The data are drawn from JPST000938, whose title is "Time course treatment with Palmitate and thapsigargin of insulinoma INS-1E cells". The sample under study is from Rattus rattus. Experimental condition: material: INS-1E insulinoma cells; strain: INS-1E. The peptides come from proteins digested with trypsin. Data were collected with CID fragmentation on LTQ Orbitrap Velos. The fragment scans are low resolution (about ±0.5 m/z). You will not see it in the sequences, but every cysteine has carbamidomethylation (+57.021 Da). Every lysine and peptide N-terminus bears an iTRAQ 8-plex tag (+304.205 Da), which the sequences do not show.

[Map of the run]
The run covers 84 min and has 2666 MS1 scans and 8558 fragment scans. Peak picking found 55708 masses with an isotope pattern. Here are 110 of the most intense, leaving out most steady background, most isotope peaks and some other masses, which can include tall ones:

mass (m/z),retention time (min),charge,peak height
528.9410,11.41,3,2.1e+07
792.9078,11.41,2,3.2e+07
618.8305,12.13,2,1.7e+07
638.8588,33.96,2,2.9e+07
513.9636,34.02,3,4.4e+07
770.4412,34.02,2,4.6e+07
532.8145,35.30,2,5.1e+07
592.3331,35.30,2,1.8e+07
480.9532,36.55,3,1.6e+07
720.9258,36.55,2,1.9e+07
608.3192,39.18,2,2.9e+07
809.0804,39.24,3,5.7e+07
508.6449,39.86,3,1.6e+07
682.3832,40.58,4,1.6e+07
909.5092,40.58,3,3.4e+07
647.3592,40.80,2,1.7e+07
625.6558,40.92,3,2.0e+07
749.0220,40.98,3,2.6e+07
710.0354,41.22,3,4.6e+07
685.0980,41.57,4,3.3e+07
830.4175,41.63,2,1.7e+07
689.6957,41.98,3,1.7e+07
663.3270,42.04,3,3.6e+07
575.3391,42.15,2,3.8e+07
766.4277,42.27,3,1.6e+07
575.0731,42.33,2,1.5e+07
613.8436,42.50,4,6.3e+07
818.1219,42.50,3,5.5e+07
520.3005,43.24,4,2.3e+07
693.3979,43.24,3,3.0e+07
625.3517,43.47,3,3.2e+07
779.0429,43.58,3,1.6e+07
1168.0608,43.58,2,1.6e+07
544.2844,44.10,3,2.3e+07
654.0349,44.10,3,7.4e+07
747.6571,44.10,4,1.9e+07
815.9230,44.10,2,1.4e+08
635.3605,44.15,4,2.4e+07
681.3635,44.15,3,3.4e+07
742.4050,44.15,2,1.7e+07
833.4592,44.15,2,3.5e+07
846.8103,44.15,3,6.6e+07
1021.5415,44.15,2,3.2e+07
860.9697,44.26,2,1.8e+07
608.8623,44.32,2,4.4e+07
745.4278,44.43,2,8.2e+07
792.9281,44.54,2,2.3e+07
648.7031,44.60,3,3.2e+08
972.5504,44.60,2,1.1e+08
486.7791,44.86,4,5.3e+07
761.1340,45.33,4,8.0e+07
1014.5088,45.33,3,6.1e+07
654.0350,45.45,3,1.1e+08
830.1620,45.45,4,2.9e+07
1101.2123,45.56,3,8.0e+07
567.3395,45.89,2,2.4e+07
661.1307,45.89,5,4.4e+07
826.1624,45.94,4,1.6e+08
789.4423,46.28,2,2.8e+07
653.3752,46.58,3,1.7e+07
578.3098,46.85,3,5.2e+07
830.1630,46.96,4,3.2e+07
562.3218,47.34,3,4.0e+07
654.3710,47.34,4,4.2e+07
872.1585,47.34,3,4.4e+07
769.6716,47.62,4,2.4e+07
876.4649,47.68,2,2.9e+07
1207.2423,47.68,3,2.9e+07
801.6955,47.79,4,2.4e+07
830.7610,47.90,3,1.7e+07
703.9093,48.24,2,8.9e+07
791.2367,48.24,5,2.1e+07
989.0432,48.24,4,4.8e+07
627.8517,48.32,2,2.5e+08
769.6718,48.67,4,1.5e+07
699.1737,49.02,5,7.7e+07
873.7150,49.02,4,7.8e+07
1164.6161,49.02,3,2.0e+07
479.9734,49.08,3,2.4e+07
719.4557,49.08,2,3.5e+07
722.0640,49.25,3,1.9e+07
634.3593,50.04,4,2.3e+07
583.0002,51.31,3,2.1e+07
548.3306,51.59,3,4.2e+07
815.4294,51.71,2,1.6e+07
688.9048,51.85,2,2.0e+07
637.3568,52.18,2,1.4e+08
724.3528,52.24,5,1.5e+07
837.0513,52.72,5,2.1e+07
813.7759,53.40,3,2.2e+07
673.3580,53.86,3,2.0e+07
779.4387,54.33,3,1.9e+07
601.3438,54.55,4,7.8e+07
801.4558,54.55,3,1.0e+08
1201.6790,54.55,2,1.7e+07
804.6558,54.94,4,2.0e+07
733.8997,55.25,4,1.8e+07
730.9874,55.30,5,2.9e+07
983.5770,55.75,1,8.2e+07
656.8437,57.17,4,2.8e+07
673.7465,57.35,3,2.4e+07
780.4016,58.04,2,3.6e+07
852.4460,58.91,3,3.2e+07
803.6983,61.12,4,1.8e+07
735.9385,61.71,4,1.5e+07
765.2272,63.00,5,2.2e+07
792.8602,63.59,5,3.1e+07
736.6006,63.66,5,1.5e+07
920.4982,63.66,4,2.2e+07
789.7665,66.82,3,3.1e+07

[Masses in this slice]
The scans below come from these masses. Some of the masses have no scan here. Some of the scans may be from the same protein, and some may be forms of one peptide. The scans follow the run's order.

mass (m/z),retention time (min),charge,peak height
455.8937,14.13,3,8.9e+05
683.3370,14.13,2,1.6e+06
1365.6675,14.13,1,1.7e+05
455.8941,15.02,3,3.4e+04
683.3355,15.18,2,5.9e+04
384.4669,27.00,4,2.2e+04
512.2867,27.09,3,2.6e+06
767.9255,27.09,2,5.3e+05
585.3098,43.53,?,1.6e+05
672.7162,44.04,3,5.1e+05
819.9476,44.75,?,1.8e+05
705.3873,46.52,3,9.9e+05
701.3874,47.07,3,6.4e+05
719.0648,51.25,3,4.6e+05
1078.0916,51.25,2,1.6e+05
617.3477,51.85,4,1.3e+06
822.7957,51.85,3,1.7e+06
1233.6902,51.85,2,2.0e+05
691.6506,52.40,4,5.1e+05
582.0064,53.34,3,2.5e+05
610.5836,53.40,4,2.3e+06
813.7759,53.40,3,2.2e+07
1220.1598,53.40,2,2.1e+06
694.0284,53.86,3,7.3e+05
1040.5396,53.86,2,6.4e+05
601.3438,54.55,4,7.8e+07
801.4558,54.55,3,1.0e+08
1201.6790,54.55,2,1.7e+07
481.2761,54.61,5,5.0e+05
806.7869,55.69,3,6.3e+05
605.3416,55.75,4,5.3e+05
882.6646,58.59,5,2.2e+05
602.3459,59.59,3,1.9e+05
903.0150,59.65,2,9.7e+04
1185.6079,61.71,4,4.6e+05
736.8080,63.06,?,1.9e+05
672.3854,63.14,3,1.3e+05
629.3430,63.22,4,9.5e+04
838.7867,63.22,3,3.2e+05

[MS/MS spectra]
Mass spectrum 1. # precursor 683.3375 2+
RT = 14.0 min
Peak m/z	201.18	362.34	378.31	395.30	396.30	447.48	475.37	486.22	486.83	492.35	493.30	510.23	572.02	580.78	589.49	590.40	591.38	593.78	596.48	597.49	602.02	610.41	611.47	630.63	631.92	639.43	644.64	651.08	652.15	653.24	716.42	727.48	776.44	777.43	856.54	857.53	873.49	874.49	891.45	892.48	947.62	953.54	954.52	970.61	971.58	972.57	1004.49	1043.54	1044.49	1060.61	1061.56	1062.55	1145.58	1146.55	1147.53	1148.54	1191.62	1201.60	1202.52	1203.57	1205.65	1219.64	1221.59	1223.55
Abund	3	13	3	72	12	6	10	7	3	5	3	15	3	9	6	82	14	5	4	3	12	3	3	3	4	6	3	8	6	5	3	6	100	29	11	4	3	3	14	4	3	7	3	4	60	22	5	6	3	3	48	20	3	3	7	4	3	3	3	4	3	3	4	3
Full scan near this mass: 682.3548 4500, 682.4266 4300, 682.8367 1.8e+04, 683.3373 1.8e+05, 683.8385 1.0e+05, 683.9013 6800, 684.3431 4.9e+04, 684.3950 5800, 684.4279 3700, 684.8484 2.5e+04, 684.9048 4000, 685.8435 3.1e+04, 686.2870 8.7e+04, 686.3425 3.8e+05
Proposed peptides:
1. GLDHEDYGR, almost certain
From: Tight junction protein 2 (Tjp2, A0ABK0LFN1, Rattus norvegicus)
Assignments:
mz,ion
776.44,y6
590.40,b3
395.30,y3
971.58,b6
777.43,y6 M+1
972.57,b6 M+1
510.23,y4
891.45,y7
591.38,b3 M+1
362.34,b1
396.30,y3 M+1
856.54,b5
475.37,b2
953.54,b6-H2O
727.48,b4
447.48,a2
639.43,y5
1004.49,y8
492.35,y4-H2O
892.48,y7 M+1
857.53,b5 M+1
874.49,y7-NH3
378.31,y3-NH3
873.49,y7-H2O
954.52,b6-H2O M+1
1191.62,b8

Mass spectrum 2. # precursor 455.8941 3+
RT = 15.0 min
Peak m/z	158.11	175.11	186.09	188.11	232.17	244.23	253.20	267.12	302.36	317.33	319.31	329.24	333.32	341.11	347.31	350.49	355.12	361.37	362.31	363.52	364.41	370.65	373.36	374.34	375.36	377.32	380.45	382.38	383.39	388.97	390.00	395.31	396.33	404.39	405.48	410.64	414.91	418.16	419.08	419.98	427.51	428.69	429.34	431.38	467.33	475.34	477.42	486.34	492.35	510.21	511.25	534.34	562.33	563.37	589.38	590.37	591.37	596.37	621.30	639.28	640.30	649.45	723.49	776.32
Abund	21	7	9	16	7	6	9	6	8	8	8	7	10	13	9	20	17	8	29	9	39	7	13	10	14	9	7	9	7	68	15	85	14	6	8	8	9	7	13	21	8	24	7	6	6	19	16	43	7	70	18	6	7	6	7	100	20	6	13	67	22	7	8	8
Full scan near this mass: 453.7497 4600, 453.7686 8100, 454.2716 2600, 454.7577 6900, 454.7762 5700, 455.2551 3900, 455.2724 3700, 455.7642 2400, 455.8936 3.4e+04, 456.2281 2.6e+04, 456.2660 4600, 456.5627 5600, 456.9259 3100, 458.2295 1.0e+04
The same neutral mass as scan 1, at another charge. Recurring here: that scan's b1, b2, b3, y3, y4, y5 and y6.
Proposed peptides:
1. GLDHEDYGR, almost certain
From: Tight junction protein 2 (Tjp2, A0ABK0LFN1, Rattus norvegicus)
Assignments:
mz,ion
590.37,b3
395.31,y3
510.21,y4
388.97,y6++
639.28,y5
486.34,b6++
364.41,b4++
362.31,b1
428.69,b5++
640.30,y5 M+1
419.98,b5-H2O++
158.11,y1-NH3
591.37,b3 M+1
475.34,b2
511.25,y4 M+1
477.42,b6-H2O++
396.33,y3 M+1
621.30,y5-H2O
776.32,y6
175.11,y1
232.17,y2
562.33,a3
596.37,b8++

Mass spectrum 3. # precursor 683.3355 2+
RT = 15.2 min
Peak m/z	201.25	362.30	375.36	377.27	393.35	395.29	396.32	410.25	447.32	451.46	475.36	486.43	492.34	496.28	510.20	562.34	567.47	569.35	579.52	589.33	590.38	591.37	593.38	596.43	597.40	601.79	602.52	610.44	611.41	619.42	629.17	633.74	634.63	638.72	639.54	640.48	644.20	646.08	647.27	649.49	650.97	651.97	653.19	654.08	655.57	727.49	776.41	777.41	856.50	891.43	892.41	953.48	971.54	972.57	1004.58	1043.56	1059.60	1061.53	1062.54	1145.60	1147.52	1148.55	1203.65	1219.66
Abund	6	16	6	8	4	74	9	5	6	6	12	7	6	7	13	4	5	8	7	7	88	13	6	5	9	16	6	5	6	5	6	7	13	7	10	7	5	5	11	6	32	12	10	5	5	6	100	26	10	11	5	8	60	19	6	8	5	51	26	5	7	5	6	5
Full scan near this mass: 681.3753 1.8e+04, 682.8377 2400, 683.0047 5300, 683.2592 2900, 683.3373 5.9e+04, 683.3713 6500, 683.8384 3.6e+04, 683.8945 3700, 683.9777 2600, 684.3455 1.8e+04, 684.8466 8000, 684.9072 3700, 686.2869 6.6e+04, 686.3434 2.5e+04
The same precursor as scan 1. Recurring here: that scan's b4, b5, b6, y3, y4, y6, y7 and y8.
Proposed peptides:
1. GLDHEDYGR, almost certain
From: Tight junction protein 2 (Tjp2, A0ABK0LFN1, Rattus norvegicus)
Assignments:
mz,ion
776.41,y6
590.38,b3
395.29,y3
971.54,b6
777.41,y6 M+1
972.57,b6 M+1
362.30,b1
591.37,b3 M+1
510.20,y4
475.36,b2
891.43,y7
856.50,b5
396.32,y3 M+1
953.48,b6-H2O
377.27,y3-H2O
447.32,a2
1004.58,y8
492.34,y4-H2O
727.49,b4
892.41,y7 M+1
562.34,a3

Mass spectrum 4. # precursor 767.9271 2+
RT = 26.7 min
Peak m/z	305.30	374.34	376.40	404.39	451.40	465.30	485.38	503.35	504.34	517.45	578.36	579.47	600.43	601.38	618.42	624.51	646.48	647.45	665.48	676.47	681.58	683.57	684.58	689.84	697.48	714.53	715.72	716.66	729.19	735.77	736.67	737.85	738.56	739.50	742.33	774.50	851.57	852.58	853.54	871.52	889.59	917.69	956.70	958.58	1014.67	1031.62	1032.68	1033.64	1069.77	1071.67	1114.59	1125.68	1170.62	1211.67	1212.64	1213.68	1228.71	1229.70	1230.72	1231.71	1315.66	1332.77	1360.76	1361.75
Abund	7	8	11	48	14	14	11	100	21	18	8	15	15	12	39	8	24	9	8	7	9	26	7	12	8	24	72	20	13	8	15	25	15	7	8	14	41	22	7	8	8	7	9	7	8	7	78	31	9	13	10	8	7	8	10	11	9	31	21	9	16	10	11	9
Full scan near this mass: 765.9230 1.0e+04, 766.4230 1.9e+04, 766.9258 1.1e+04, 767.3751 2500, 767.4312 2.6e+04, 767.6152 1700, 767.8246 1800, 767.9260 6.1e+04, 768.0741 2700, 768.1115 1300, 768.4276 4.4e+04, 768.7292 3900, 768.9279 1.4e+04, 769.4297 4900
Proposed peptides:
1. VIEDRDSQLR, almost certain
From: Nuclear pore complex protein Nup93 (Nup93, Q66HC5, Rattus norvegicus)
Assignments:
mz,ion
503.35,y4
1032.68,b6
404.39,b1
618.42,y5
1033.64,b6 M+1
1229.70,b8-H2O
646.48,b3
504.34,y4 M+1
517.45,b2
600.43,y5-H2O
774.50,y6
1360.76,b9
485.38,y4-H2O
376.40,a1
1114.59,y9-NH3
1332.77,a9
647.45,b3 M+1
1361.75,b9 M+1
889.59,y7
1014.67,b6-H2O
624.51,b8++
871.52,y7-H2O
917.69,b5

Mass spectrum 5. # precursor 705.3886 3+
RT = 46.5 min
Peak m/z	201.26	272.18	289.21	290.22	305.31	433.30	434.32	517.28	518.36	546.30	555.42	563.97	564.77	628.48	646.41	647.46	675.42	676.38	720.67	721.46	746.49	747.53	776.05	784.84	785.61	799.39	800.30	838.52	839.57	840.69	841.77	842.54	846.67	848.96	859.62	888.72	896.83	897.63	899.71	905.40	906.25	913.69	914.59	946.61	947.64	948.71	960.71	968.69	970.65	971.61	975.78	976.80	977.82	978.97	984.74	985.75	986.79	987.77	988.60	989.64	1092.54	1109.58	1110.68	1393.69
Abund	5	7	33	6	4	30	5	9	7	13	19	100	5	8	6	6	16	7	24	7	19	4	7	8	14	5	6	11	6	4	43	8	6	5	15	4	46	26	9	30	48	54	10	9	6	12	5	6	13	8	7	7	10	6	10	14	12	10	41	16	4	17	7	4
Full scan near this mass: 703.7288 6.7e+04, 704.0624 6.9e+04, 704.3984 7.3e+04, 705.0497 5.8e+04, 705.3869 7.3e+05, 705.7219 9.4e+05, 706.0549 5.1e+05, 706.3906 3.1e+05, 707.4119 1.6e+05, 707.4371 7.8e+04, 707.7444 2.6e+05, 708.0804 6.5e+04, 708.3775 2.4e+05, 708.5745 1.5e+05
Proposed peptides:
1. QLEALEPLNREVENR, almost certain
From: Nesprin-2 (Syne2, A0A8I5ZNW6, Rattus norvegicus)
Assignments:
mz,ion
563.97,y9++
913.69,b13++
841.77,y14++
988.60,b6
289.21,y2
433.30,b1
720.67,y12++
746.49,b4
1109.58,y9-NH3
675.42,b3
989.64,b6 M+1
859.62,b5
970.65,b14++ or b6-H2O
546.30,b2
517.28,y4
628.48,y10++
784.84,y13++
776.05,y13-H2O++
272.18,y2-NH3
1110.68,y9-NH3 M+1
676.38,b3 M+1
647.46,a3
646.41,y5
799.39,b11++
848.96,b12++
434.32,b1 M+1
747.53,b4 M+1

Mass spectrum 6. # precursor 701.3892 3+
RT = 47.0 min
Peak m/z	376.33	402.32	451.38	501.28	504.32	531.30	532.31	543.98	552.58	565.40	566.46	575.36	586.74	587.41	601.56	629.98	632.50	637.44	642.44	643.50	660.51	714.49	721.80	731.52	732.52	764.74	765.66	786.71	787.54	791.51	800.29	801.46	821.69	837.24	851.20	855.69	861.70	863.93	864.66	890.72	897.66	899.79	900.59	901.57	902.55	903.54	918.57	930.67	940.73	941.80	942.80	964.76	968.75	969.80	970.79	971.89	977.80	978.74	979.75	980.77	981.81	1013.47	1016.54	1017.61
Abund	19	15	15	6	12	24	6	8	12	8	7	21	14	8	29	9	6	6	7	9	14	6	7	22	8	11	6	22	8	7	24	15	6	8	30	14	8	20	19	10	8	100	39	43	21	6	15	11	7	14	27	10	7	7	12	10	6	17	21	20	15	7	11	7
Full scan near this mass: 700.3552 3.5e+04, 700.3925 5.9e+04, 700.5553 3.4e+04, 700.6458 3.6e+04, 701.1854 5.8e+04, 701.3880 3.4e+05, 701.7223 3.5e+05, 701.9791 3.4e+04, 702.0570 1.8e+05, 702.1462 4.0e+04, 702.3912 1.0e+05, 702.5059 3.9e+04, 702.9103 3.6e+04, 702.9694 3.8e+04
Proposed peptides:
1. AQALLERDGLAEEVQR, almost certain
From: Alpha-internexin (Ina, P23565, Rattus norvegicus)
Assignments:
mz,ion
901.57,y8
851.20,b13++
601.56,b8++
800.29,y14++
531.30,y4
731.52,y6
786.71,b12++
902.55,y8 M+1
575.36,b3
863.93,y15++
376.33,b1
451.38,y8++
402.32,y3
660.51,y5 or a4
586.74,y10++
504.32,b2
1016.54,y9
930.67,b6
764.74,y13++
964.76,b15++
629.98,b9++
732.52,y6 M+1
543.98,b7++
1017.61,y9 M+1
532.31,y4 M+1
714.49,y6-NH3

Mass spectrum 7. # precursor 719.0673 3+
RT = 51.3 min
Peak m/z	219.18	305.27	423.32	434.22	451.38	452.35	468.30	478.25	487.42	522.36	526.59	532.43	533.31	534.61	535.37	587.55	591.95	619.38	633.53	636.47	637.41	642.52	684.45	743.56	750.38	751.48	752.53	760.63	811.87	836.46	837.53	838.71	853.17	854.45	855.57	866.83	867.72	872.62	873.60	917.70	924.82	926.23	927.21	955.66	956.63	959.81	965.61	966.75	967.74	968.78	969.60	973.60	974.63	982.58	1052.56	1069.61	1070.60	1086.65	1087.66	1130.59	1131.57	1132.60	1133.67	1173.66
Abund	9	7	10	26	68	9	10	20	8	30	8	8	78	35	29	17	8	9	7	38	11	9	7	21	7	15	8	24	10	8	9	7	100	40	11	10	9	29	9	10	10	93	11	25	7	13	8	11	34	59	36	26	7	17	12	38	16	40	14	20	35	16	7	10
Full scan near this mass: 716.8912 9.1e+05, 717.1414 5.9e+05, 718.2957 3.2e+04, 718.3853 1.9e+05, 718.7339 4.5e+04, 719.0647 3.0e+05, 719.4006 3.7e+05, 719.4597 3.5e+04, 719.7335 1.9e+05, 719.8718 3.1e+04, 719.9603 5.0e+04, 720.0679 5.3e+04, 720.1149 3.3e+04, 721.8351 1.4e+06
Proposed peptides:
1. EVPIETLSQW(diox)NAK, highly likely
From: Nesprin-2 (Syne2, A0A8I5ZNW6, Rattus norvegicus)
Assignments:
mz,ion
853.17,b12++
533.31,b2
451.38,y1
854.45,y4
1086.65,b7
636.47,y3
1069.61,y6
522.36,y2
872.62,b5
973.60,b6
434.22,b1
760.63,b10++
743.56,b4
587.55,b8++
982.58,y5
1070.60,y6 M+1
751.48,b10-H2O++
1087.66,b7 M+1
1052.56,y6-NH3
637.41,y3 M+1
855.57,y4 M+1
811.87,y11++
1173.66,b8
873.60,b5 M+1
837.53,y4-NH3
619.38,y3-NH3
642.52,y8++ or b9-H2O++
452.35,y1 M+1
487.42,b6++
836.46,y4-H2O
965.61,y5-NH3
591.95,y7++
974.63,b6 M+1
633.53,y8-H2O++

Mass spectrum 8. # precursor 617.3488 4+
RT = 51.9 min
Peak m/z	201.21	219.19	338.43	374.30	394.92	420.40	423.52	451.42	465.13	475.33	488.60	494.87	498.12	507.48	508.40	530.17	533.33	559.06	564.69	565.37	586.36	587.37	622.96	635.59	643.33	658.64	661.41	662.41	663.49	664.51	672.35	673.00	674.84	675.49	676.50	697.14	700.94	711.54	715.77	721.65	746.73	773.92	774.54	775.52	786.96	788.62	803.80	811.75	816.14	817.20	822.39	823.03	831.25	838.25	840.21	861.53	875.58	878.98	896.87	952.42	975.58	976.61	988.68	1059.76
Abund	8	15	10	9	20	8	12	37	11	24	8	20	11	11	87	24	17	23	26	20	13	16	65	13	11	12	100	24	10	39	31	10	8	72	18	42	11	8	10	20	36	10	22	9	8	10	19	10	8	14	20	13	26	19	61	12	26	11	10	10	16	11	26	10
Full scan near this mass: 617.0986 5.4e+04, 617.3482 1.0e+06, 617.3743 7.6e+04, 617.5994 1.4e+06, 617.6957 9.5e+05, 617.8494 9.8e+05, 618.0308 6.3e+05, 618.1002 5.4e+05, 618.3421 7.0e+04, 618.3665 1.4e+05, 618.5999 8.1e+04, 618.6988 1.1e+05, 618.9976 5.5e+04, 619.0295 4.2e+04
Proposed peptides:
1. DLAALGDKVNSLGETAQR, almost certain
From: Spectrin alpha chain, non-erythrocytic 1 (Sptan1, P16086, Rattus norvegicus)
Assignments:
mz,ion
661.41,y6
675.49,b4
840.21,y13++
697.14,b8++
746.73,b9++
662.41,y6 M+1
475.33,y4
774.54,y7
838.25,b11-H2O++
803.80,b10++
676.50,b4 M+1
533.33,b2
975.58,y9
586.36,y5-H2O or b3-H2O
861.53,y8
976.61,y9 M+1
788.62,b5
896.87,y14++
811.75,y12++
374.30,y3
775.52,y7 M+1
488.60,y9++
420.40,b1

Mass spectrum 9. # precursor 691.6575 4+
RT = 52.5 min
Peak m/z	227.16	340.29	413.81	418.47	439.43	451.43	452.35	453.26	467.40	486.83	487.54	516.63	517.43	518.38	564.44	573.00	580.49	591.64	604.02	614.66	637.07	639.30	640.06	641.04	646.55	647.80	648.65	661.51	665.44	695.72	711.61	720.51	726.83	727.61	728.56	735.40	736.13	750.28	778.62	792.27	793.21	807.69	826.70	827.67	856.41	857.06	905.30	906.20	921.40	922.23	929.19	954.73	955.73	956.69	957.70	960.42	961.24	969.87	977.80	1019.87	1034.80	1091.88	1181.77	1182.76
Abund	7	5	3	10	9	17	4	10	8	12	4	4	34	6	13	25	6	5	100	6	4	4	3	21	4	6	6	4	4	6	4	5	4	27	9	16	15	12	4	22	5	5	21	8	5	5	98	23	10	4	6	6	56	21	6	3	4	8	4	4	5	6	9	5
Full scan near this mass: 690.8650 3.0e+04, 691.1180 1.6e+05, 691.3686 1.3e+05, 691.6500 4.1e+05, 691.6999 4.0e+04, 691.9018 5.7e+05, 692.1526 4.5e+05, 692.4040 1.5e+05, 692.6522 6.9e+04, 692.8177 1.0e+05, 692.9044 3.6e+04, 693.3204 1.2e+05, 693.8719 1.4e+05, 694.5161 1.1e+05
Proposed peptides:
1. IVPIVEPEILPDGDHDLKR, highly likely
From: Fructose-bisphosphate aldolase A (Aldoa, P05065, Rattus norvegicus) (or a close relative)
Assignments:
mz,ion
604.02,y13+++
905.30,y13++
955.73,b6
517.43,b2
727.61,b4
573.00,y7++
792.27,y11++
826.70,b5
956.69,b6 M+1
735.40,y10++
486.83,y5++
453.26,y9+++
418.47,b1 or y4++
728.56,b4 M+1
1181.77,b8
969.87,y14++
827.67,b5 M+1
614.66,b3
954.73,y5-H2O
518.38,b2 M+1
720.51,y3
1034.80,b7-H2O
1182.76,b8 M+1

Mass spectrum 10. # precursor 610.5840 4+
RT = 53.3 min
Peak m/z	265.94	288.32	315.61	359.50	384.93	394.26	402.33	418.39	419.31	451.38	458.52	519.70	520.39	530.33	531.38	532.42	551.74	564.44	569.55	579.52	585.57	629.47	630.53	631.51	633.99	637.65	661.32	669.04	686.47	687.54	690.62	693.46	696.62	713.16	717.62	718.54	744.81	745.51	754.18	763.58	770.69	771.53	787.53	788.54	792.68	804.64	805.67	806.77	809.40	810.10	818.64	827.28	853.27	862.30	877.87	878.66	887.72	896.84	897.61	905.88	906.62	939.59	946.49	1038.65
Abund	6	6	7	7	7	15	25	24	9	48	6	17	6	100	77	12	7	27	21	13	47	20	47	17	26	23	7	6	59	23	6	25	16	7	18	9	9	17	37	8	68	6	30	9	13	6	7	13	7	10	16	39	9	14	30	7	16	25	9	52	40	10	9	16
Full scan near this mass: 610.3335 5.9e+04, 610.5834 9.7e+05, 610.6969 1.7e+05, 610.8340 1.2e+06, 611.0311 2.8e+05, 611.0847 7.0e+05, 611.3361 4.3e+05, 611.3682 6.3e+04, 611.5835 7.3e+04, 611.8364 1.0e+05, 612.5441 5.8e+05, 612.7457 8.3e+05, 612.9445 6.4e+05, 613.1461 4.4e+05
Proposed peptides:
1. LLVSSEDYGRDLTGVQNLR, almost certain
From: Spectrin alpha chain, non-erythrocytic 1 (Sptan1, P16086, Rattus norvegicus)
Assignments:
mz,ion
530.33,y4
770.69,b11++
686.47,y6
905.88,y16++ or b14++
630.53,b3
827.28,b12++
754.18,y13++
787.53,y7
877.87,b13++
402.33,y3
418.39,b1
687.54,y6 M+1
629.47,y5
717.62,b4
631.51,b3 M+1
696.62,y12++
394.26,y7++
862.30,y15++
718.54,b4 M+1
419.31,b1 M+1
788.54,y7 M+1
713.16,b10++
804.64,b5
265.94,y4++
288.32,y2

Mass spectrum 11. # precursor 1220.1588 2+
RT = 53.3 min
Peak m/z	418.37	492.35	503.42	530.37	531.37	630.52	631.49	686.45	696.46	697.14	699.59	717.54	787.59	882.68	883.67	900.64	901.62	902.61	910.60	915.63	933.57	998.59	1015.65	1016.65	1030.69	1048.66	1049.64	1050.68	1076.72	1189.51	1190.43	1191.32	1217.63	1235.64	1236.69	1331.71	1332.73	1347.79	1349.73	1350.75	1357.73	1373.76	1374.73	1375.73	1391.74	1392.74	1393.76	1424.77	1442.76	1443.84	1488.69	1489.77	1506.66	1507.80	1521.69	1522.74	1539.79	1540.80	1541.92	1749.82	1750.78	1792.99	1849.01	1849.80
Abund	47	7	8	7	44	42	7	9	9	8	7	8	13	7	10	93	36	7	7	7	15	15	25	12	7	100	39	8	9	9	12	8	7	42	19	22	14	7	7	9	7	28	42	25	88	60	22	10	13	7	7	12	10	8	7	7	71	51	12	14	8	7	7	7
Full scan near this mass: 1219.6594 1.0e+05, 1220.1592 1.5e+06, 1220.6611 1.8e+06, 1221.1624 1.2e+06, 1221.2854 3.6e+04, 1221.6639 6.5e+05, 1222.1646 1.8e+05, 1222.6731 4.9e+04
The same neutral mass as scan 10, in a different charge state and at about the same time. Recurring here: scan 10's b1, b3, b4, y4, y6, y7 and y12++.
Proposed peptides:
1. LLVSSEDYGRDLTGVQNLR, almost certain
From: Spectrin alpha chain, non-erythrocytic 1 (Sptan1, P16086, Rattus norvegicus)
Assignments:
mz,ion
1048.66,b7
900.64,y8
1391.74,y12
1539.79,b11
1392.74,y12 M+1
1540.80,b11 M+1
418.37,b1
531.37,b2
630.52,b3
1049.64,b7 M+1
901.62,y8 M+1
1373.76,y12-H2O
1015.65,y9
998.59,y9-NH3
933.57,b6
787.59,y7
1016.65,y9 M+1
1489.77,y13-NH3
1424.77,b10
883.67,y8-NH3
1506.66,y13
696.46,y12++
1076.72,b17++
686.45,y6
503.42,a2
717.54,b4
1507.80,y13 M+1
882.68,y8-H2O
1030.69,b7-H2O
530.37,y4
1488.69,y13-H2O
699.59,b4-H2O
631.49,b3 M+1
915.63,b6-H2O

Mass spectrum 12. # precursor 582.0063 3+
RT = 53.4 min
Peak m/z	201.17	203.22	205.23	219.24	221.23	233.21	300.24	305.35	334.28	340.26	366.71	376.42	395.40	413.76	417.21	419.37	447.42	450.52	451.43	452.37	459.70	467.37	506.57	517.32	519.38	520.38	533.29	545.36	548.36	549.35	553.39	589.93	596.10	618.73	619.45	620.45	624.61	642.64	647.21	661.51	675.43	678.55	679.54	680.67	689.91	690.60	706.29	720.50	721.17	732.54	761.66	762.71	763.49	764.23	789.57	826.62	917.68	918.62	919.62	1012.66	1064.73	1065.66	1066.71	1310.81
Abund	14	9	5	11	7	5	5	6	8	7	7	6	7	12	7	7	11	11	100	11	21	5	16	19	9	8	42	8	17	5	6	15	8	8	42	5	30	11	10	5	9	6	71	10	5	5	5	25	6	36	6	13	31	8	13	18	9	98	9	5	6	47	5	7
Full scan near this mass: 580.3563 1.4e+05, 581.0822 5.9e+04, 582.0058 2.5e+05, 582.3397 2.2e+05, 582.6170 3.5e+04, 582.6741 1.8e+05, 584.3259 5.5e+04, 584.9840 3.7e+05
Proposed peptides:
1. NTVLGEFIDK, almost certain
From: Pyridoxal phosphate phosphatase PHOSPHO2 (Phospho2, Q66HC4, Rattus norvegicus)
Assignments:
mz,ion
451.43,y1
918.62,b6
679.54,y3
1065.66,b7
619.45,b3
533.29,b7++
732.54,b4
459.70,b6++
826.62,y4
548.36,y2-H2O
589.93,b8++
789.57,b5
413.76,y4++
452.37,y1 M+1
680.67,y3 M+1
919.62,b6 M+1
340.26,y3++
395.40,b5++
419.37,b1
661.51,y3-H2O
1066.71,b7 M+1
620.45,b3 M+1
1012.66,y6
549.35,y2-H2O M+1

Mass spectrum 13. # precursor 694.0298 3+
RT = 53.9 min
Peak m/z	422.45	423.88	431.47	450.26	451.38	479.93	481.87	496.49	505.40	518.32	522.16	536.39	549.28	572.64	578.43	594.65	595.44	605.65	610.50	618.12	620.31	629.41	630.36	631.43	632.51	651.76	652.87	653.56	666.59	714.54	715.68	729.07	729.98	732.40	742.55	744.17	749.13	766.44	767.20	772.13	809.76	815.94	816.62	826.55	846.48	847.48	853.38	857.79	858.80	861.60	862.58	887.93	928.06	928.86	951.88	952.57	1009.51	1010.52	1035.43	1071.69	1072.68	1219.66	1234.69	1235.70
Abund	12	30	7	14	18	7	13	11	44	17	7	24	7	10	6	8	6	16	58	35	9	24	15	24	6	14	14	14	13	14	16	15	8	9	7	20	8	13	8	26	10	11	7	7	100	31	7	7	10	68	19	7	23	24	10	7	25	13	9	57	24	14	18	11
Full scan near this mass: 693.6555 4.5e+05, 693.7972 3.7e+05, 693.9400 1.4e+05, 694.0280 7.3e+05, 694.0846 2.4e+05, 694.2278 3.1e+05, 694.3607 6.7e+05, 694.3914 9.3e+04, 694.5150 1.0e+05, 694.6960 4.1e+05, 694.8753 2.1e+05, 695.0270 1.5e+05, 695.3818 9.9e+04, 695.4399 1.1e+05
Proposed peptides:
1. NVITEPIYPEAVHM(ox)F, highly likely
2. NVITEPIYPEAVH(ox)MF, less likely
The doubt is over which residue is modified.
From: Serine/threonine-protein phosphatase 2A 56 kDa regulatory subunit (Ppp2r5c, A0A8I6A0C3, Rattus norvegicus)
Assignments under the best match:
mz,ion
846.48,y7
861.60,b5
610.50,y10++
1071.69,b7
505.40,y8++
618.12,b8++
847.48,y7 M+1
423.88,y7++
1009.51,y8
631.43,b3
1072.68,b7 M+1
536.39,b7++
862.58,b5 M+1
1234.69,b8
518.32,b2
1219.66,y10
450.26,y3
714.54,b4-H2O
766.44,b11++
666.59,b9++
1010.52,y8 M+1
1235.70,b8 M+1
815.94,b12++
732.40,b4
620.31,y5
479.93,b6++
549.28,y4
632.51,b3 M+1

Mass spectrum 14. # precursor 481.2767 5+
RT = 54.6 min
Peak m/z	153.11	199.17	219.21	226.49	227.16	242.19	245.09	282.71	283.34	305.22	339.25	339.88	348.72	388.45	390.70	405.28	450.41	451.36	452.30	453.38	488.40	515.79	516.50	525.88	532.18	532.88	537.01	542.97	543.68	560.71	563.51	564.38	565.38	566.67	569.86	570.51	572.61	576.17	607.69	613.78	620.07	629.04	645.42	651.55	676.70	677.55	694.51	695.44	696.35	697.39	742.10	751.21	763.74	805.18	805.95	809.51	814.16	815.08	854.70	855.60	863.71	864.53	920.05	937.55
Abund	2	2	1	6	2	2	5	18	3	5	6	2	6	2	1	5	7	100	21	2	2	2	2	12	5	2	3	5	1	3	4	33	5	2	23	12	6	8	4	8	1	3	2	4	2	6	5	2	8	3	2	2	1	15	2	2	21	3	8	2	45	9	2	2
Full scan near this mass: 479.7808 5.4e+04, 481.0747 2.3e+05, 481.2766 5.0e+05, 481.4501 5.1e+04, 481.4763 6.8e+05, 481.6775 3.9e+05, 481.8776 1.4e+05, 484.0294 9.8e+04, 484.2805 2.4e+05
Proposed peptides:
1. M(ox)DELQLFRGDTVLLK, almost certain
From: Transitional endoplasmic reticulum ATPase (Vcp, P46462, Rattus norvegicus)
Assignments:
mz,ion
451.36,y1
863.71,b12++
564.38,y2
569.86,y12+++
814.16,b11++
282.71,y2++
805.18,b11-H2O++
696.35,b3
339.25,y3++
565.38,y2 M+1
697.39,b3 M+1

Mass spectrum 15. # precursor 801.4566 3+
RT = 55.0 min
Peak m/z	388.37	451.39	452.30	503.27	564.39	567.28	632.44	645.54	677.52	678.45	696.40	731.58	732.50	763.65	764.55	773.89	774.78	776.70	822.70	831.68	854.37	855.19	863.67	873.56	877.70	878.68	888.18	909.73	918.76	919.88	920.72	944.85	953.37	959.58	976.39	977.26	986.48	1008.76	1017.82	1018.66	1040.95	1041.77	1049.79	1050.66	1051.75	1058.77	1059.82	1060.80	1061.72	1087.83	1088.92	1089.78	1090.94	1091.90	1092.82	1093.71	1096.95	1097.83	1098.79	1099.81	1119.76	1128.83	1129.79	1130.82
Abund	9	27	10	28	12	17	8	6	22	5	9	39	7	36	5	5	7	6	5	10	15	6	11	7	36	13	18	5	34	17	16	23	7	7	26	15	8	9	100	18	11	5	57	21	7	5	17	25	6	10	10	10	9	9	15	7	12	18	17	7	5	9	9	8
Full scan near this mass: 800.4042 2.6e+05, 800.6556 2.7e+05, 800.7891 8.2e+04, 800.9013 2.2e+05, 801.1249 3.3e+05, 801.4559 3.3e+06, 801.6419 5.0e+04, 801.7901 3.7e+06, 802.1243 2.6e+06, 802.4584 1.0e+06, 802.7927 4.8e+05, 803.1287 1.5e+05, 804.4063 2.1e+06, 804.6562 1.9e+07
The same neutral mass as scan 14, in a different charge state and at about the same time. The peaks in common include scan 14's b3, b12++, y1 and y2.
Proposed peptides:
1. M(ox)DELQLFRGDTVLLK, almost certain
From: Transitional endoplasmic reticulum ATPase (Vcp, P46462, Rattus norvegicus)
Assignments:
mz,ion
1049.79,y7
877.70,y5
763.65,b10++
918.76,y13++
451.39,y1
976.39,y14++
677.52,y3
567.28,b2
878.68,y5 M+1
564.39,y2
863.67,b12++
696.40,b3
776.70,y4

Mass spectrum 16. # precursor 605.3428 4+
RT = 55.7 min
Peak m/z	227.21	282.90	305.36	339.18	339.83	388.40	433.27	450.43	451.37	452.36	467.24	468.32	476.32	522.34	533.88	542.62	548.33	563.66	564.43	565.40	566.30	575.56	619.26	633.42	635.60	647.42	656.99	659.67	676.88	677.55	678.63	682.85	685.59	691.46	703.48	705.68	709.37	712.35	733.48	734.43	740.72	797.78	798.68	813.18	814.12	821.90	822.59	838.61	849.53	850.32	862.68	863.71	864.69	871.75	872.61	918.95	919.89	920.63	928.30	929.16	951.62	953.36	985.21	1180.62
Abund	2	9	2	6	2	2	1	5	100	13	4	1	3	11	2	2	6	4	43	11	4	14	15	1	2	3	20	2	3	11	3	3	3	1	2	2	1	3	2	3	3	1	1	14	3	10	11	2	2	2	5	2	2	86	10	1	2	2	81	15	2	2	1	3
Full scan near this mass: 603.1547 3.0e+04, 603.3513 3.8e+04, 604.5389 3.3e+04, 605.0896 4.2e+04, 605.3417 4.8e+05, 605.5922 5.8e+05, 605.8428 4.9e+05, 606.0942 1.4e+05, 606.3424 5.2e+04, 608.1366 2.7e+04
Compared with scan 15, this peptide measures about 15.99 Da heavier. Shared peaks include scan 15's y1, y2 and y3. Moved by the same mass, divided by the ion's charge: scan 15's b3 to 712.35, b12++ to 871.75.
Proposed peptides:
1. M(diox)DELQLFRGDTVLLK, highly likely
From: Transitional endoplasmic reticulum ATPase (Vcp, P46462, Rattus norvegicus)
Assignments:
mz,ion
451.37,y1
871.75,b12++
928.30,b13++
564.43,y2
813.18,b11-H2O++
452.36,y1 M+1
677.55,y3
565.40,y2 M+1
821.90,b11++
282.90,y2++
712.35,b3
678.63,y3 M+1
685.59,b8++
733.48,y10++

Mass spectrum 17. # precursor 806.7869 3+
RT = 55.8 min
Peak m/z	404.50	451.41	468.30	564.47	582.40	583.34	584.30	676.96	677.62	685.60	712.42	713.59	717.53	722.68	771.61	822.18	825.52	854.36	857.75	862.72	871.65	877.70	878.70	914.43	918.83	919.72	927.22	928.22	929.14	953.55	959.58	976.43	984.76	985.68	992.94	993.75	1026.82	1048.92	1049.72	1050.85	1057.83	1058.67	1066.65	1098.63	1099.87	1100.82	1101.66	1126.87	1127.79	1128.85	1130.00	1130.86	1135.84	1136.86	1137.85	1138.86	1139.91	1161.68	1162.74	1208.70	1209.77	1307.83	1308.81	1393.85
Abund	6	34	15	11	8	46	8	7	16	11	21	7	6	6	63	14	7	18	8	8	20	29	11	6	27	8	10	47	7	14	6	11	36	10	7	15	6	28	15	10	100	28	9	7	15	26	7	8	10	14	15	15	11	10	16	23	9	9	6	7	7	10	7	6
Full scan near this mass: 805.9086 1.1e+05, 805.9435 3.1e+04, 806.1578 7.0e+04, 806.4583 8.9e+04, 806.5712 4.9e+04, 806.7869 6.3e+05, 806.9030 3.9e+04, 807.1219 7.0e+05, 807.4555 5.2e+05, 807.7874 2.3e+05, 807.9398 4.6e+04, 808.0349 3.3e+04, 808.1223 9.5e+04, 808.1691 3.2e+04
The same neutral mass as scan 16, at another charge and at about the same time. Recurring here: scan 16's b3, b8++, b11++, b12++, b13++, y1, y2 and y3.
Proposed peptides:
1. M(diox)DELQLFRGDTVLLK, highly likely
From: Transitional endoplasmic reticulum ATPase (Vcp, P46462, Rattus norvegicus)
Assignments:
mz,ion
771.61,b10++
928.22,b13++
583.34,b2
984.76,b14++
451.41,y1
877.70,y5
918.83,y13++
712.42,b3
871.65,b12++
854.36,y12++
677.62,y3
468.30,b1
953.55,b5
822.18,b11++
878.70,y5 M+1
976.43,y14++
685.60,b8++
564.47,y2
1066.65,b6
584.30,b2 M+1
862.72,b12-H2O++
825.52,b4
713.59,b3 M+1

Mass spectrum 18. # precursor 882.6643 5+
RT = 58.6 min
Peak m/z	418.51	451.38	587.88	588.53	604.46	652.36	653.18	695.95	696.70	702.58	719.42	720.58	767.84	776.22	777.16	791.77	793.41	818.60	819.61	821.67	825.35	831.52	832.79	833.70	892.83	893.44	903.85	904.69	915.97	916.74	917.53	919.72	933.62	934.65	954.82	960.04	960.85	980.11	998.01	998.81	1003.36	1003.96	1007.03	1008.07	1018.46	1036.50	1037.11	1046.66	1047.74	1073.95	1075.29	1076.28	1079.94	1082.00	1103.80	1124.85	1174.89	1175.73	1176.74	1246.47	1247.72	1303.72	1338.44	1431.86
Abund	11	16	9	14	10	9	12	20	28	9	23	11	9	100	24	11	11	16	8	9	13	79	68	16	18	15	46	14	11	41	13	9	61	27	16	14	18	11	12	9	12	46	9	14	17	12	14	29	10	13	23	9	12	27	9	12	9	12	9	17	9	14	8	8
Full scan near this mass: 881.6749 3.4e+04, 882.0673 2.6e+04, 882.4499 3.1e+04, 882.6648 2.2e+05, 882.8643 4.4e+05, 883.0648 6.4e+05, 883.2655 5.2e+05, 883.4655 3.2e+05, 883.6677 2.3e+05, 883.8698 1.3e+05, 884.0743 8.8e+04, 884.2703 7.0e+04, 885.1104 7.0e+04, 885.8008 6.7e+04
Proposed peptides:
1. LADDVDLEQVANETHGHVGADLAALCSEAALQAIRK, almost certain
From: Transitional endoplasmic reticulum ATPase (Vcp, P46462, Rattus norvegicus)
Assignments:
mz,ion
776.22,y11++
831.52,b21+++
832.79,y12++
933.62,b6
903.85,y14++
1046.66,b7
1082.00,y18++
934.65,b6 M+1
719.42,b4
1075.29,b17++
1246.47,b21++
451.38,y1
818.60,b5
1303.72,b9
1036.50,y27+++ or b27+++
1124.85,b18++
1175.73,b8
720.58,y3
418.51,b1
1047.74,b7 M+1
604.46,b3
1174.89,y8
1103.80,y7
1176.74,b8 M+1
702.58,y3-H2O
919.72,y5
819.61,b5 M+1
1338.44,b23++ or y23-H2O++

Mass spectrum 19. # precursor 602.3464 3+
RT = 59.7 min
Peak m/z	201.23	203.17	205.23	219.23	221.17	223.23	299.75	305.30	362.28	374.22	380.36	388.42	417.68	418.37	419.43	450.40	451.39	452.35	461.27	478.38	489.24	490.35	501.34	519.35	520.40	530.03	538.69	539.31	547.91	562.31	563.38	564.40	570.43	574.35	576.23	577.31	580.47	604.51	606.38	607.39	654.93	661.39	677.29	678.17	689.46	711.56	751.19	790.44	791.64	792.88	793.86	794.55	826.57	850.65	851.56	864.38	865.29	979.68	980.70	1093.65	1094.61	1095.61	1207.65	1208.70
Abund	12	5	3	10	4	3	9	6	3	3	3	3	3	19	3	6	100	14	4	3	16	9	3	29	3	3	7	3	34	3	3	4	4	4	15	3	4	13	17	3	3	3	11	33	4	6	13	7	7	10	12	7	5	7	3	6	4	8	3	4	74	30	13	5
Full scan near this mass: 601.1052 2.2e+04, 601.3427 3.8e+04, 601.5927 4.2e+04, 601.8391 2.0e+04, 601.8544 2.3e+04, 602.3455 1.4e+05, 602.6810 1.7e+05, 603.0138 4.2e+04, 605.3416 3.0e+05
Proposed peptides:
1. LTSPFEDIFK, almost certain
From: DNA polymerase alpha subunit B (Pola2, O89043, Rattus norvegicus)
Assignments:
mz,ion
451.39,y1
1094.61,b7
547.91,b7++
678.17,b9++
1095.61,b7 M+1
519.35,b2
418.37,b1
606.38,b3
452.35,y1 M+1
1207.65,b8
604.51,b8++
299.75,y2++
979.68,b6
850.65,b5
711.56,y3
826.57,y4
1208.70,b8 M+1
580.47,y2-H2O
607.39,b3 M+1
501.34,b2-H2O
851.56,b5 M+1
520.40,b2 M+1
980.70,b6 M+1
478.38,y5++
419.43,b1 M+1

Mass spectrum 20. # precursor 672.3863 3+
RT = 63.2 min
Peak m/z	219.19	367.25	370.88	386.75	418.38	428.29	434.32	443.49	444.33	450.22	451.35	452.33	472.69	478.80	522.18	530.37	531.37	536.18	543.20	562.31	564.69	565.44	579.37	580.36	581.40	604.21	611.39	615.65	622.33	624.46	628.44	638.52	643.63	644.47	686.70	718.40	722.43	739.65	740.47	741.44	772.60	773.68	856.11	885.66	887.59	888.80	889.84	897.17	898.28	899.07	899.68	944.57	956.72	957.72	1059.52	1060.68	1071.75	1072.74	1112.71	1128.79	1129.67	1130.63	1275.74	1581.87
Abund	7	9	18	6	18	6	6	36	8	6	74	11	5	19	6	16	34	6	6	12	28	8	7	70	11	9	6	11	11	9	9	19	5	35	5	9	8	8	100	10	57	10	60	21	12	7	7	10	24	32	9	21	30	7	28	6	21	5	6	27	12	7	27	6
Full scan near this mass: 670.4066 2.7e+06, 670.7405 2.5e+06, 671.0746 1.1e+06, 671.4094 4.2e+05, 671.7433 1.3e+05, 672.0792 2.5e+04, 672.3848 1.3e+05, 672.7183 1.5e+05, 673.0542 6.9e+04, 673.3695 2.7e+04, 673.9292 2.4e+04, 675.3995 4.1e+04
Proposed peptides:
1. LLIQLADGFCEK, almost certain
From: Triple functional domain protein (Trio, F1M0Z1, Rattus norvegicus)
Assignments:
mz,ion
740.47,y3
451.35,y1
580.36,y2
772.60,b4
443.49,b5++
644.47,b3
531.37,b2
956.72,b6
1059.52,y6
1128.79,b8
1275.74,b9
944.57,y5
1071.75,b7
885.66,b5
638.52,b9++
478.80,b6++
370.88,y3++
418.38,b1
530.37,y6++
887.59,y4
1129.67,b8 M+1
581.40,y2 M+1
452.33,y1 M+1
622.33,y8++
773.68,b4 M+1
741.44,y3 M+1
718.40,b10++
722.43,y3-H2O
957.72,b6 M+1
434.32,y1-NH3
1060.68,y6 M+1
686.70,y9++
1072.74,b7 M+1

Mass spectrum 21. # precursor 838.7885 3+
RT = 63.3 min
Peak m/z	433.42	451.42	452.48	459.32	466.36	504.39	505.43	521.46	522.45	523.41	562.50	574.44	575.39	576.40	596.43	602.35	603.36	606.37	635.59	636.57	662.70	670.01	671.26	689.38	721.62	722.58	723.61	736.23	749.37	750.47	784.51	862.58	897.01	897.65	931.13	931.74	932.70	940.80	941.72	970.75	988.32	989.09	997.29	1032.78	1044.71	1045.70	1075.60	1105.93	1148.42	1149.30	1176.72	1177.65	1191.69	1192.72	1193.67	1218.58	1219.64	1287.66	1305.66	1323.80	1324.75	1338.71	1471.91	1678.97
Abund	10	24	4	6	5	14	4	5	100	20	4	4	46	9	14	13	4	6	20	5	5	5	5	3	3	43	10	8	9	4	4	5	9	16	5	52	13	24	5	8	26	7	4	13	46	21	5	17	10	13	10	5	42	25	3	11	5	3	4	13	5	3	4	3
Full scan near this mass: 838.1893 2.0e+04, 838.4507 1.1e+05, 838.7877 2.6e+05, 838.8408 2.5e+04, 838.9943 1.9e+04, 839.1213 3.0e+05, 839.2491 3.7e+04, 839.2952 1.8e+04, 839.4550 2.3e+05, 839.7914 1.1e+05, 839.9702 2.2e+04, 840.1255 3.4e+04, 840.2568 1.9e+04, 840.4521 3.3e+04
Proposed peptides:
1. QAAPCVLFFDELD(-h2o)SIAK, about even
2. QAAPCVLFFD(-h2o)ELDSIAK, less likely
3. QAAPCVLFFDE(-h2o)LDSIAK, less likely
The doubt is over which residue is modified.
From: Transitional endoplasmic reticulum ATPase (Vcp, P46462, Rattus norvegicus)
Assignments under the best match:
mz,ion
522.45,y2
931.74,b14-H2O++ or b6
575.39,b3
1044.71,b7
722.58,y4
1191.69,b8
988.32,b15-H2O++
1192.72,b8 M+1
940.80,b14++
451.42,y1
1045.70,b7 M+1
523.41,y2 M+1
635.59,y3
596.43,b8++
504.39,b2
1323.80,y9
932.70,y6
1032.78,b16++ or y16-H2O++
1176.72,y8
723.61,y4 M+1
433.42,b1 or y1-H2O
897.01,b13++
576.40,b3 M+1
970.75,y14++
736.23,y10++
1177.65,y8 M+1
636.57,y3 M+1
662.70,y9++
670.01,b9++
1324.75,y9 M+1
452.48,y1 M+1
1338.71,b9
1678.97,b12-NH3

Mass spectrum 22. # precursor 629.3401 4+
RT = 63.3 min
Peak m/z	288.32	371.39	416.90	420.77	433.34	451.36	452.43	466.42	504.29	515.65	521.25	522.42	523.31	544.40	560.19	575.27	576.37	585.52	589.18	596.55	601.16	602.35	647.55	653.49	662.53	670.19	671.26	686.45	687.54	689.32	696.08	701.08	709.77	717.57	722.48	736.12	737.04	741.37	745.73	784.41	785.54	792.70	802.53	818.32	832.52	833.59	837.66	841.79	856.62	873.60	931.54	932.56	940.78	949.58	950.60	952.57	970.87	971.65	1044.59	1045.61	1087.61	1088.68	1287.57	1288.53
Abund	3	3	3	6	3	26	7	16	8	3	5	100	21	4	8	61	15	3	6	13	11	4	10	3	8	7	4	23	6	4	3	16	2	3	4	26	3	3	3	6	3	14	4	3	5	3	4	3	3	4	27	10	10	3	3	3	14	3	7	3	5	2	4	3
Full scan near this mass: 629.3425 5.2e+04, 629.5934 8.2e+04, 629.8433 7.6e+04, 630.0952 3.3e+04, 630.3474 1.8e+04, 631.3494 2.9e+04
Proposed peptides: unidentified

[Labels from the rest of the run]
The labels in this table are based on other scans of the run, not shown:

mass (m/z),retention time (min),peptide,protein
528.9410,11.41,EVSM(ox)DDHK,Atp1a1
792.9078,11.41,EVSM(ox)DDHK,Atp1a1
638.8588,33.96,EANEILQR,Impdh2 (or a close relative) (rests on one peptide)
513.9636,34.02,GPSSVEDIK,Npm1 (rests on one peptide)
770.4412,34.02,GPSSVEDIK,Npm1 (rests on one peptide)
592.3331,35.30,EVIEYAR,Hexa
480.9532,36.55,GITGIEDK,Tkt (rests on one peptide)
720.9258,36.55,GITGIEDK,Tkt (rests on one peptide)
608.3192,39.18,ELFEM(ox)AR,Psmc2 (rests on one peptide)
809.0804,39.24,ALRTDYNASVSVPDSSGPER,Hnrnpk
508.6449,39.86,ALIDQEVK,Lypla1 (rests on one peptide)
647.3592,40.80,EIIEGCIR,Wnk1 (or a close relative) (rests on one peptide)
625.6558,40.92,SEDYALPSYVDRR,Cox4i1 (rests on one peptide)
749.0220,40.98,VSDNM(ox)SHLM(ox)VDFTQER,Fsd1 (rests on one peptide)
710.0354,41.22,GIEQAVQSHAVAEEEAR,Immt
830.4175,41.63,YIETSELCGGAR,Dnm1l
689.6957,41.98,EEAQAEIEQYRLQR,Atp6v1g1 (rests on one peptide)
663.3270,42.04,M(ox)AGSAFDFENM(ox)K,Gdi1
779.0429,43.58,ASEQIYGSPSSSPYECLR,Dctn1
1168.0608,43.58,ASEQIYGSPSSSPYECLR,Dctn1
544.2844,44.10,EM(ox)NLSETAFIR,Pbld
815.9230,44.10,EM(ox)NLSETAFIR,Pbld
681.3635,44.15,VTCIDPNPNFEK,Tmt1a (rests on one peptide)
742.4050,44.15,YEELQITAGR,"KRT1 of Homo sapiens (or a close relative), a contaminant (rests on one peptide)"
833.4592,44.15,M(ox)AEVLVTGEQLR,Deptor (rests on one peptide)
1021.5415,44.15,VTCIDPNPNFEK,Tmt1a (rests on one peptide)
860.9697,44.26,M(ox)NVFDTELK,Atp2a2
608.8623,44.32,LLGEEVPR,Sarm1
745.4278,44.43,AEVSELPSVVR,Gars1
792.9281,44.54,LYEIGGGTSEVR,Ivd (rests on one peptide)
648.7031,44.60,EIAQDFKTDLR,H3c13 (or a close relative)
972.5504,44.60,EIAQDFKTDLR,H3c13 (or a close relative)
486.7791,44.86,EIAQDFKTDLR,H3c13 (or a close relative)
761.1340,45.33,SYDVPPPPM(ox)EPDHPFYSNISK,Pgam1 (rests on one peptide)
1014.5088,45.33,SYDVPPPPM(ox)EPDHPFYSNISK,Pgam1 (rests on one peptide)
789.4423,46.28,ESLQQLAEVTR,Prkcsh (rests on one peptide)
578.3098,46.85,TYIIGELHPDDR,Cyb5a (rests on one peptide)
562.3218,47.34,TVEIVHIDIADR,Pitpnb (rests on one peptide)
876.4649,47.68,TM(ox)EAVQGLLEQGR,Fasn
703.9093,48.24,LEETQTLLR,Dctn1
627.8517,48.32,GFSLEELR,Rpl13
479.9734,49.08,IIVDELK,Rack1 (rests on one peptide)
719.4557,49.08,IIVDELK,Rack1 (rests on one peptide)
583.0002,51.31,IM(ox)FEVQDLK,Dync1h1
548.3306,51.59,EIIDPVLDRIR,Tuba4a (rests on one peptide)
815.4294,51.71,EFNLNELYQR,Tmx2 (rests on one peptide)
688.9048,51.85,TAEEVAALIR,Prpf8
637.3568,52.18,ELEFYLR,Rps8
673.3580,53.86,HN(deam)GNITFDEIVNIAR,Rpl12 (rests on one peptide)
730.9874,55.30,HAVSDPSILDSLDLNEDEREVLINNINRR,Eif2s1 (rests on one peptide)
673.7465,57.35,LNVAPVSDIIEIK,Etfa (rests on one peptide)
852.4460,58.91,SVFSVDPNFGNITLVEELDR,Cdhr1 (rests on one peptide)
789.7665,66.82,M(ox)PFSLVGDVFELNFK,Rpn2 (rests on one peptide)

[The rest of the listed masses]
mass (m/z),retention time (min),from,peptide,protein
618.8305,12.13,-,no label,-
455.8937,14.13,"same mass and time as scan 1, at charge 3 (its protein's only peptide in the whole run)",GLDHEDYGR,Tjp2 (rests on one peptide)
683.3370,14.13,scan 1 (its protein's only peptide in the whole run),GLDHEDYGR,Tjp2 (rests on one peptide)
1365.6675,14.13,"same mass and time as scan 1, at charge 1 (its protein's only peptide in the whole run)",GLDHEDYGR,Tjp2 (rests on one peptide)
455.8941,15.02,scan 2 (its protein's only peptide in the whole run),GLDHEDYGR,Tjp2 (rests on one peptide)
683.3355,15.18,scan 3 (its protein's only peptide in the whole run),GLDHEDYGR,Tjp2 (rests on one peptide)
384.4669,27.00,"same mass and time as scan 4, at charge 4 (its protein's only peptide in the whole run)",VIEDRDSQLR,Nup93 (rests on one peptide)
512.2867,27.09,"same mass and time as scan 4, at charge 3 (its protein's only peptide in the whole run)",VIEDRDSQLR,Nup93 (rests on one peptide)
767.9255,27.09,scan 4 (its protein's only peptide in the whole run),VIEDRDSQLR,Nup93 (rests on one peptide)
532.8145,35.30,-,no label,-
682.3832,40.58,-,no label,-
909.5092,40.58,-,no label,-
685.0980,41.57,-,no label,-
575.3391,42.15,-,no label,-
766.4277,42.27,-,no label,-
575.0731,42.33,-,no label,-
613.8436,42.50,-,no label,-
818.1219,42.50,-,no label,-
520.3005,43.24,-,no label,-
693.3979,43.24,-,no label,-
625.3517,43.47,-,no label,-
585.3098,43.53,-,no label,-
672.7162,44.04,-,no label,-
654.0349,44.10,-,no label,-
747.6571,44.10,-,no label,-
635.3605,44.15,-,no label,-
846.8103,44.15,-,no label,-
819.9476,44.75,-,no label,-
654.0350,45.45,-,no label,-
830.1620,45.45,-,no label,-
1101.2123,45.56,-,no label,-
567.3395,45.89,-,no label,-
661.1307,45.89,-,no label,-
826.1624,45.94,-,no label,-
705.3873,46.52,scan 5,QLEALEPLNREVENR,Syne2
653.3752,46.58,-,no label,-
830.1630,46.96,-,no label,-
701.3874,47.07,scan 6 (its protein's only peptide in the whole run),AQALLERDGLAEEVQR,Ina (rests on one peptide)
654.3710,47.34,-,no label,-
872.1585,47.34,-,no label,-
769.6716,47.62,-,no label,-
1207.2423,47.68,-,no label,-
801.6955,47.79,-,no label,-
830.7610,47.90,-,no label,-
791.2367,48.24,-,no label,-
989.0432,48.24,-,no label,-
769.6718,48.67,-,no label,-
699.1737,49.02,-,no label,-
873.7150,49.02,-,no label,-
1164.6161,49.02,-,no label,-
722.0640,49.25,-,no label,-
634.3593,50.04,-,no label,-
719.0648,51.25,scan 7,EVPIETLSQW(diox)NAK,Syne2
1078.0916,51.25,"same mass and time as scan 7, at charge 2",EVPIETLSQW(diox)NAK,Syne2
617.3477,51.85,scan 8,DLAALGDKVNSLGETAQR,Sptan1
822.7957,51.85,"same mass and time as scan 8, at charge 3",DLAALGDKVNSLGETAQR,Sptan1
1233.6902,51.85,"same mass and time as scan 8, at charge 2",DLAALGDKVNSLGETAQR,Sptan1
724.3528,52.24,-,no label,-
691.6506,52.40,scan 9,IVPIVEPEILPDGDHDLKR,Aldoa (or a close relative)
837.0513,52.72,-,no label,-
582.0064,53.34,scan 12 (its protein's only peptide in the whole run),NTVLGEFIDK,Phospho2 (rests on one peptide)
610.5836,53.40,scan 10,LLVSSEDYGRDLTGVQNLR,Sptan1
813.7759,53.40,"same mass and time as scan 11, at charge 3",LLVSSEDYGRDLTGVQNLR,Sptan1
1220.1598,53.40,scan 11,LLVSSEDYGRDLTGVQNLR,Sptan1
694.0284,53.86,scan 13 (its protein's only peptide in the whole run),NVITEPIYPEAVHM(ox)F (site uncertain),Ppp2r5c (rests on one peptide)
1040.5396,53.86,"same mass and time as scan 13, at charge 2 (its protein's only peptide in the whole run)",NVITEPIYPEAVHM(ox)F (site uncertain),Ppp2r5c (rests on one peptide)
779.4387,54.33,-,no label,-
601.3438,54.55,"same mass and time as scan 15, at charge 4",M(ox)DELQLFRGDTVLLK,Vcp
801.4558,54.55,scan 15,M(ox)DELQLFRGDTVLLK,Vcp
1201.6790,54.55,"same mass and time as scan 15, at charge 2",M(ox)DELQLFRGDTVLLK,Vcp
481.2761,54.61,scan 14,M(ox)DELQLFRGDTVLLK,Vcp
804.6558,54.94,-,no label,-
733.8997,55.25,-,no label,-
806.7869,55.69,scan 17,M(diox)DELQLFRGDTVLLK,Vcp
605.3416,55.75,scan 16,M(diox)DELQLFRGDTVLLK,Vcp
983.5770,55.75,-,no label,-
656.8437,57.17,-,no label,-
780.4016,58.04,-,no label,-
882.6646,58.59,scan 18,LADDVDLEQVANETHGHVGADLAALCSEAALQAIRK,Vcp
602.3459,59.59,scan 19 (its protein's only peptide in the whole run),LTSPFEDIFK,Pola2 (rests on one peptide)
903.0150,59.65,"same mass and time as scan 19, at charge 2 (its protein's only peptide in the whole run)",LTSPFEDIFK,Pola2 (rests on one peptide)
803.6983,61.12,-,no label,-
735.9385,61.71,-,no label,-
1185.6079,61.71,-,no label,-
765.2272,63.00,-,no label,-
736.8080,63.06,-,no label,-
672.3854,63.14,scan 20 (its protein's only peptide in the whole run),LLIQLADGFCEK,Trio (rests on one peptide)
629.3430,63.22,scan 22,no label,-
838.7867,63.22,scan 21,QAAPCVLFFDELD(-h2o)SIAK (site uncertain),Vcp
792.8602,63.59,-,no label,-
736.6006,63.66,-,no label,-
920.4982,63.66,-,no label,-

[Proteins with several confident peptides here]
- Scans 5 and 7: 2 peptides of Nesprin-2 (Syne2, A0A8I5ZNW6, Rattus norvegicus). These scans cover residues 614-626 and 2715-2729 of its 6900 residues.
- Scans 8, 10 and 11: 2 peptides of Spectrin alpha chain, non-erythrocytic 1 (Sptan1, P16086, Rattus norvegicus). These scans cover residues 1281-1298 and 1785-1803 of its 2472 residues.
- Scans 14, 15, 16, 17, 18 and 21: 3 peptides of Transitional endoplasmic reticulum ATPase (Vcp, P46462, Rattus norvegicus). These scans cover residues 46-60, 390-425 and 568-584 of its 806 residues.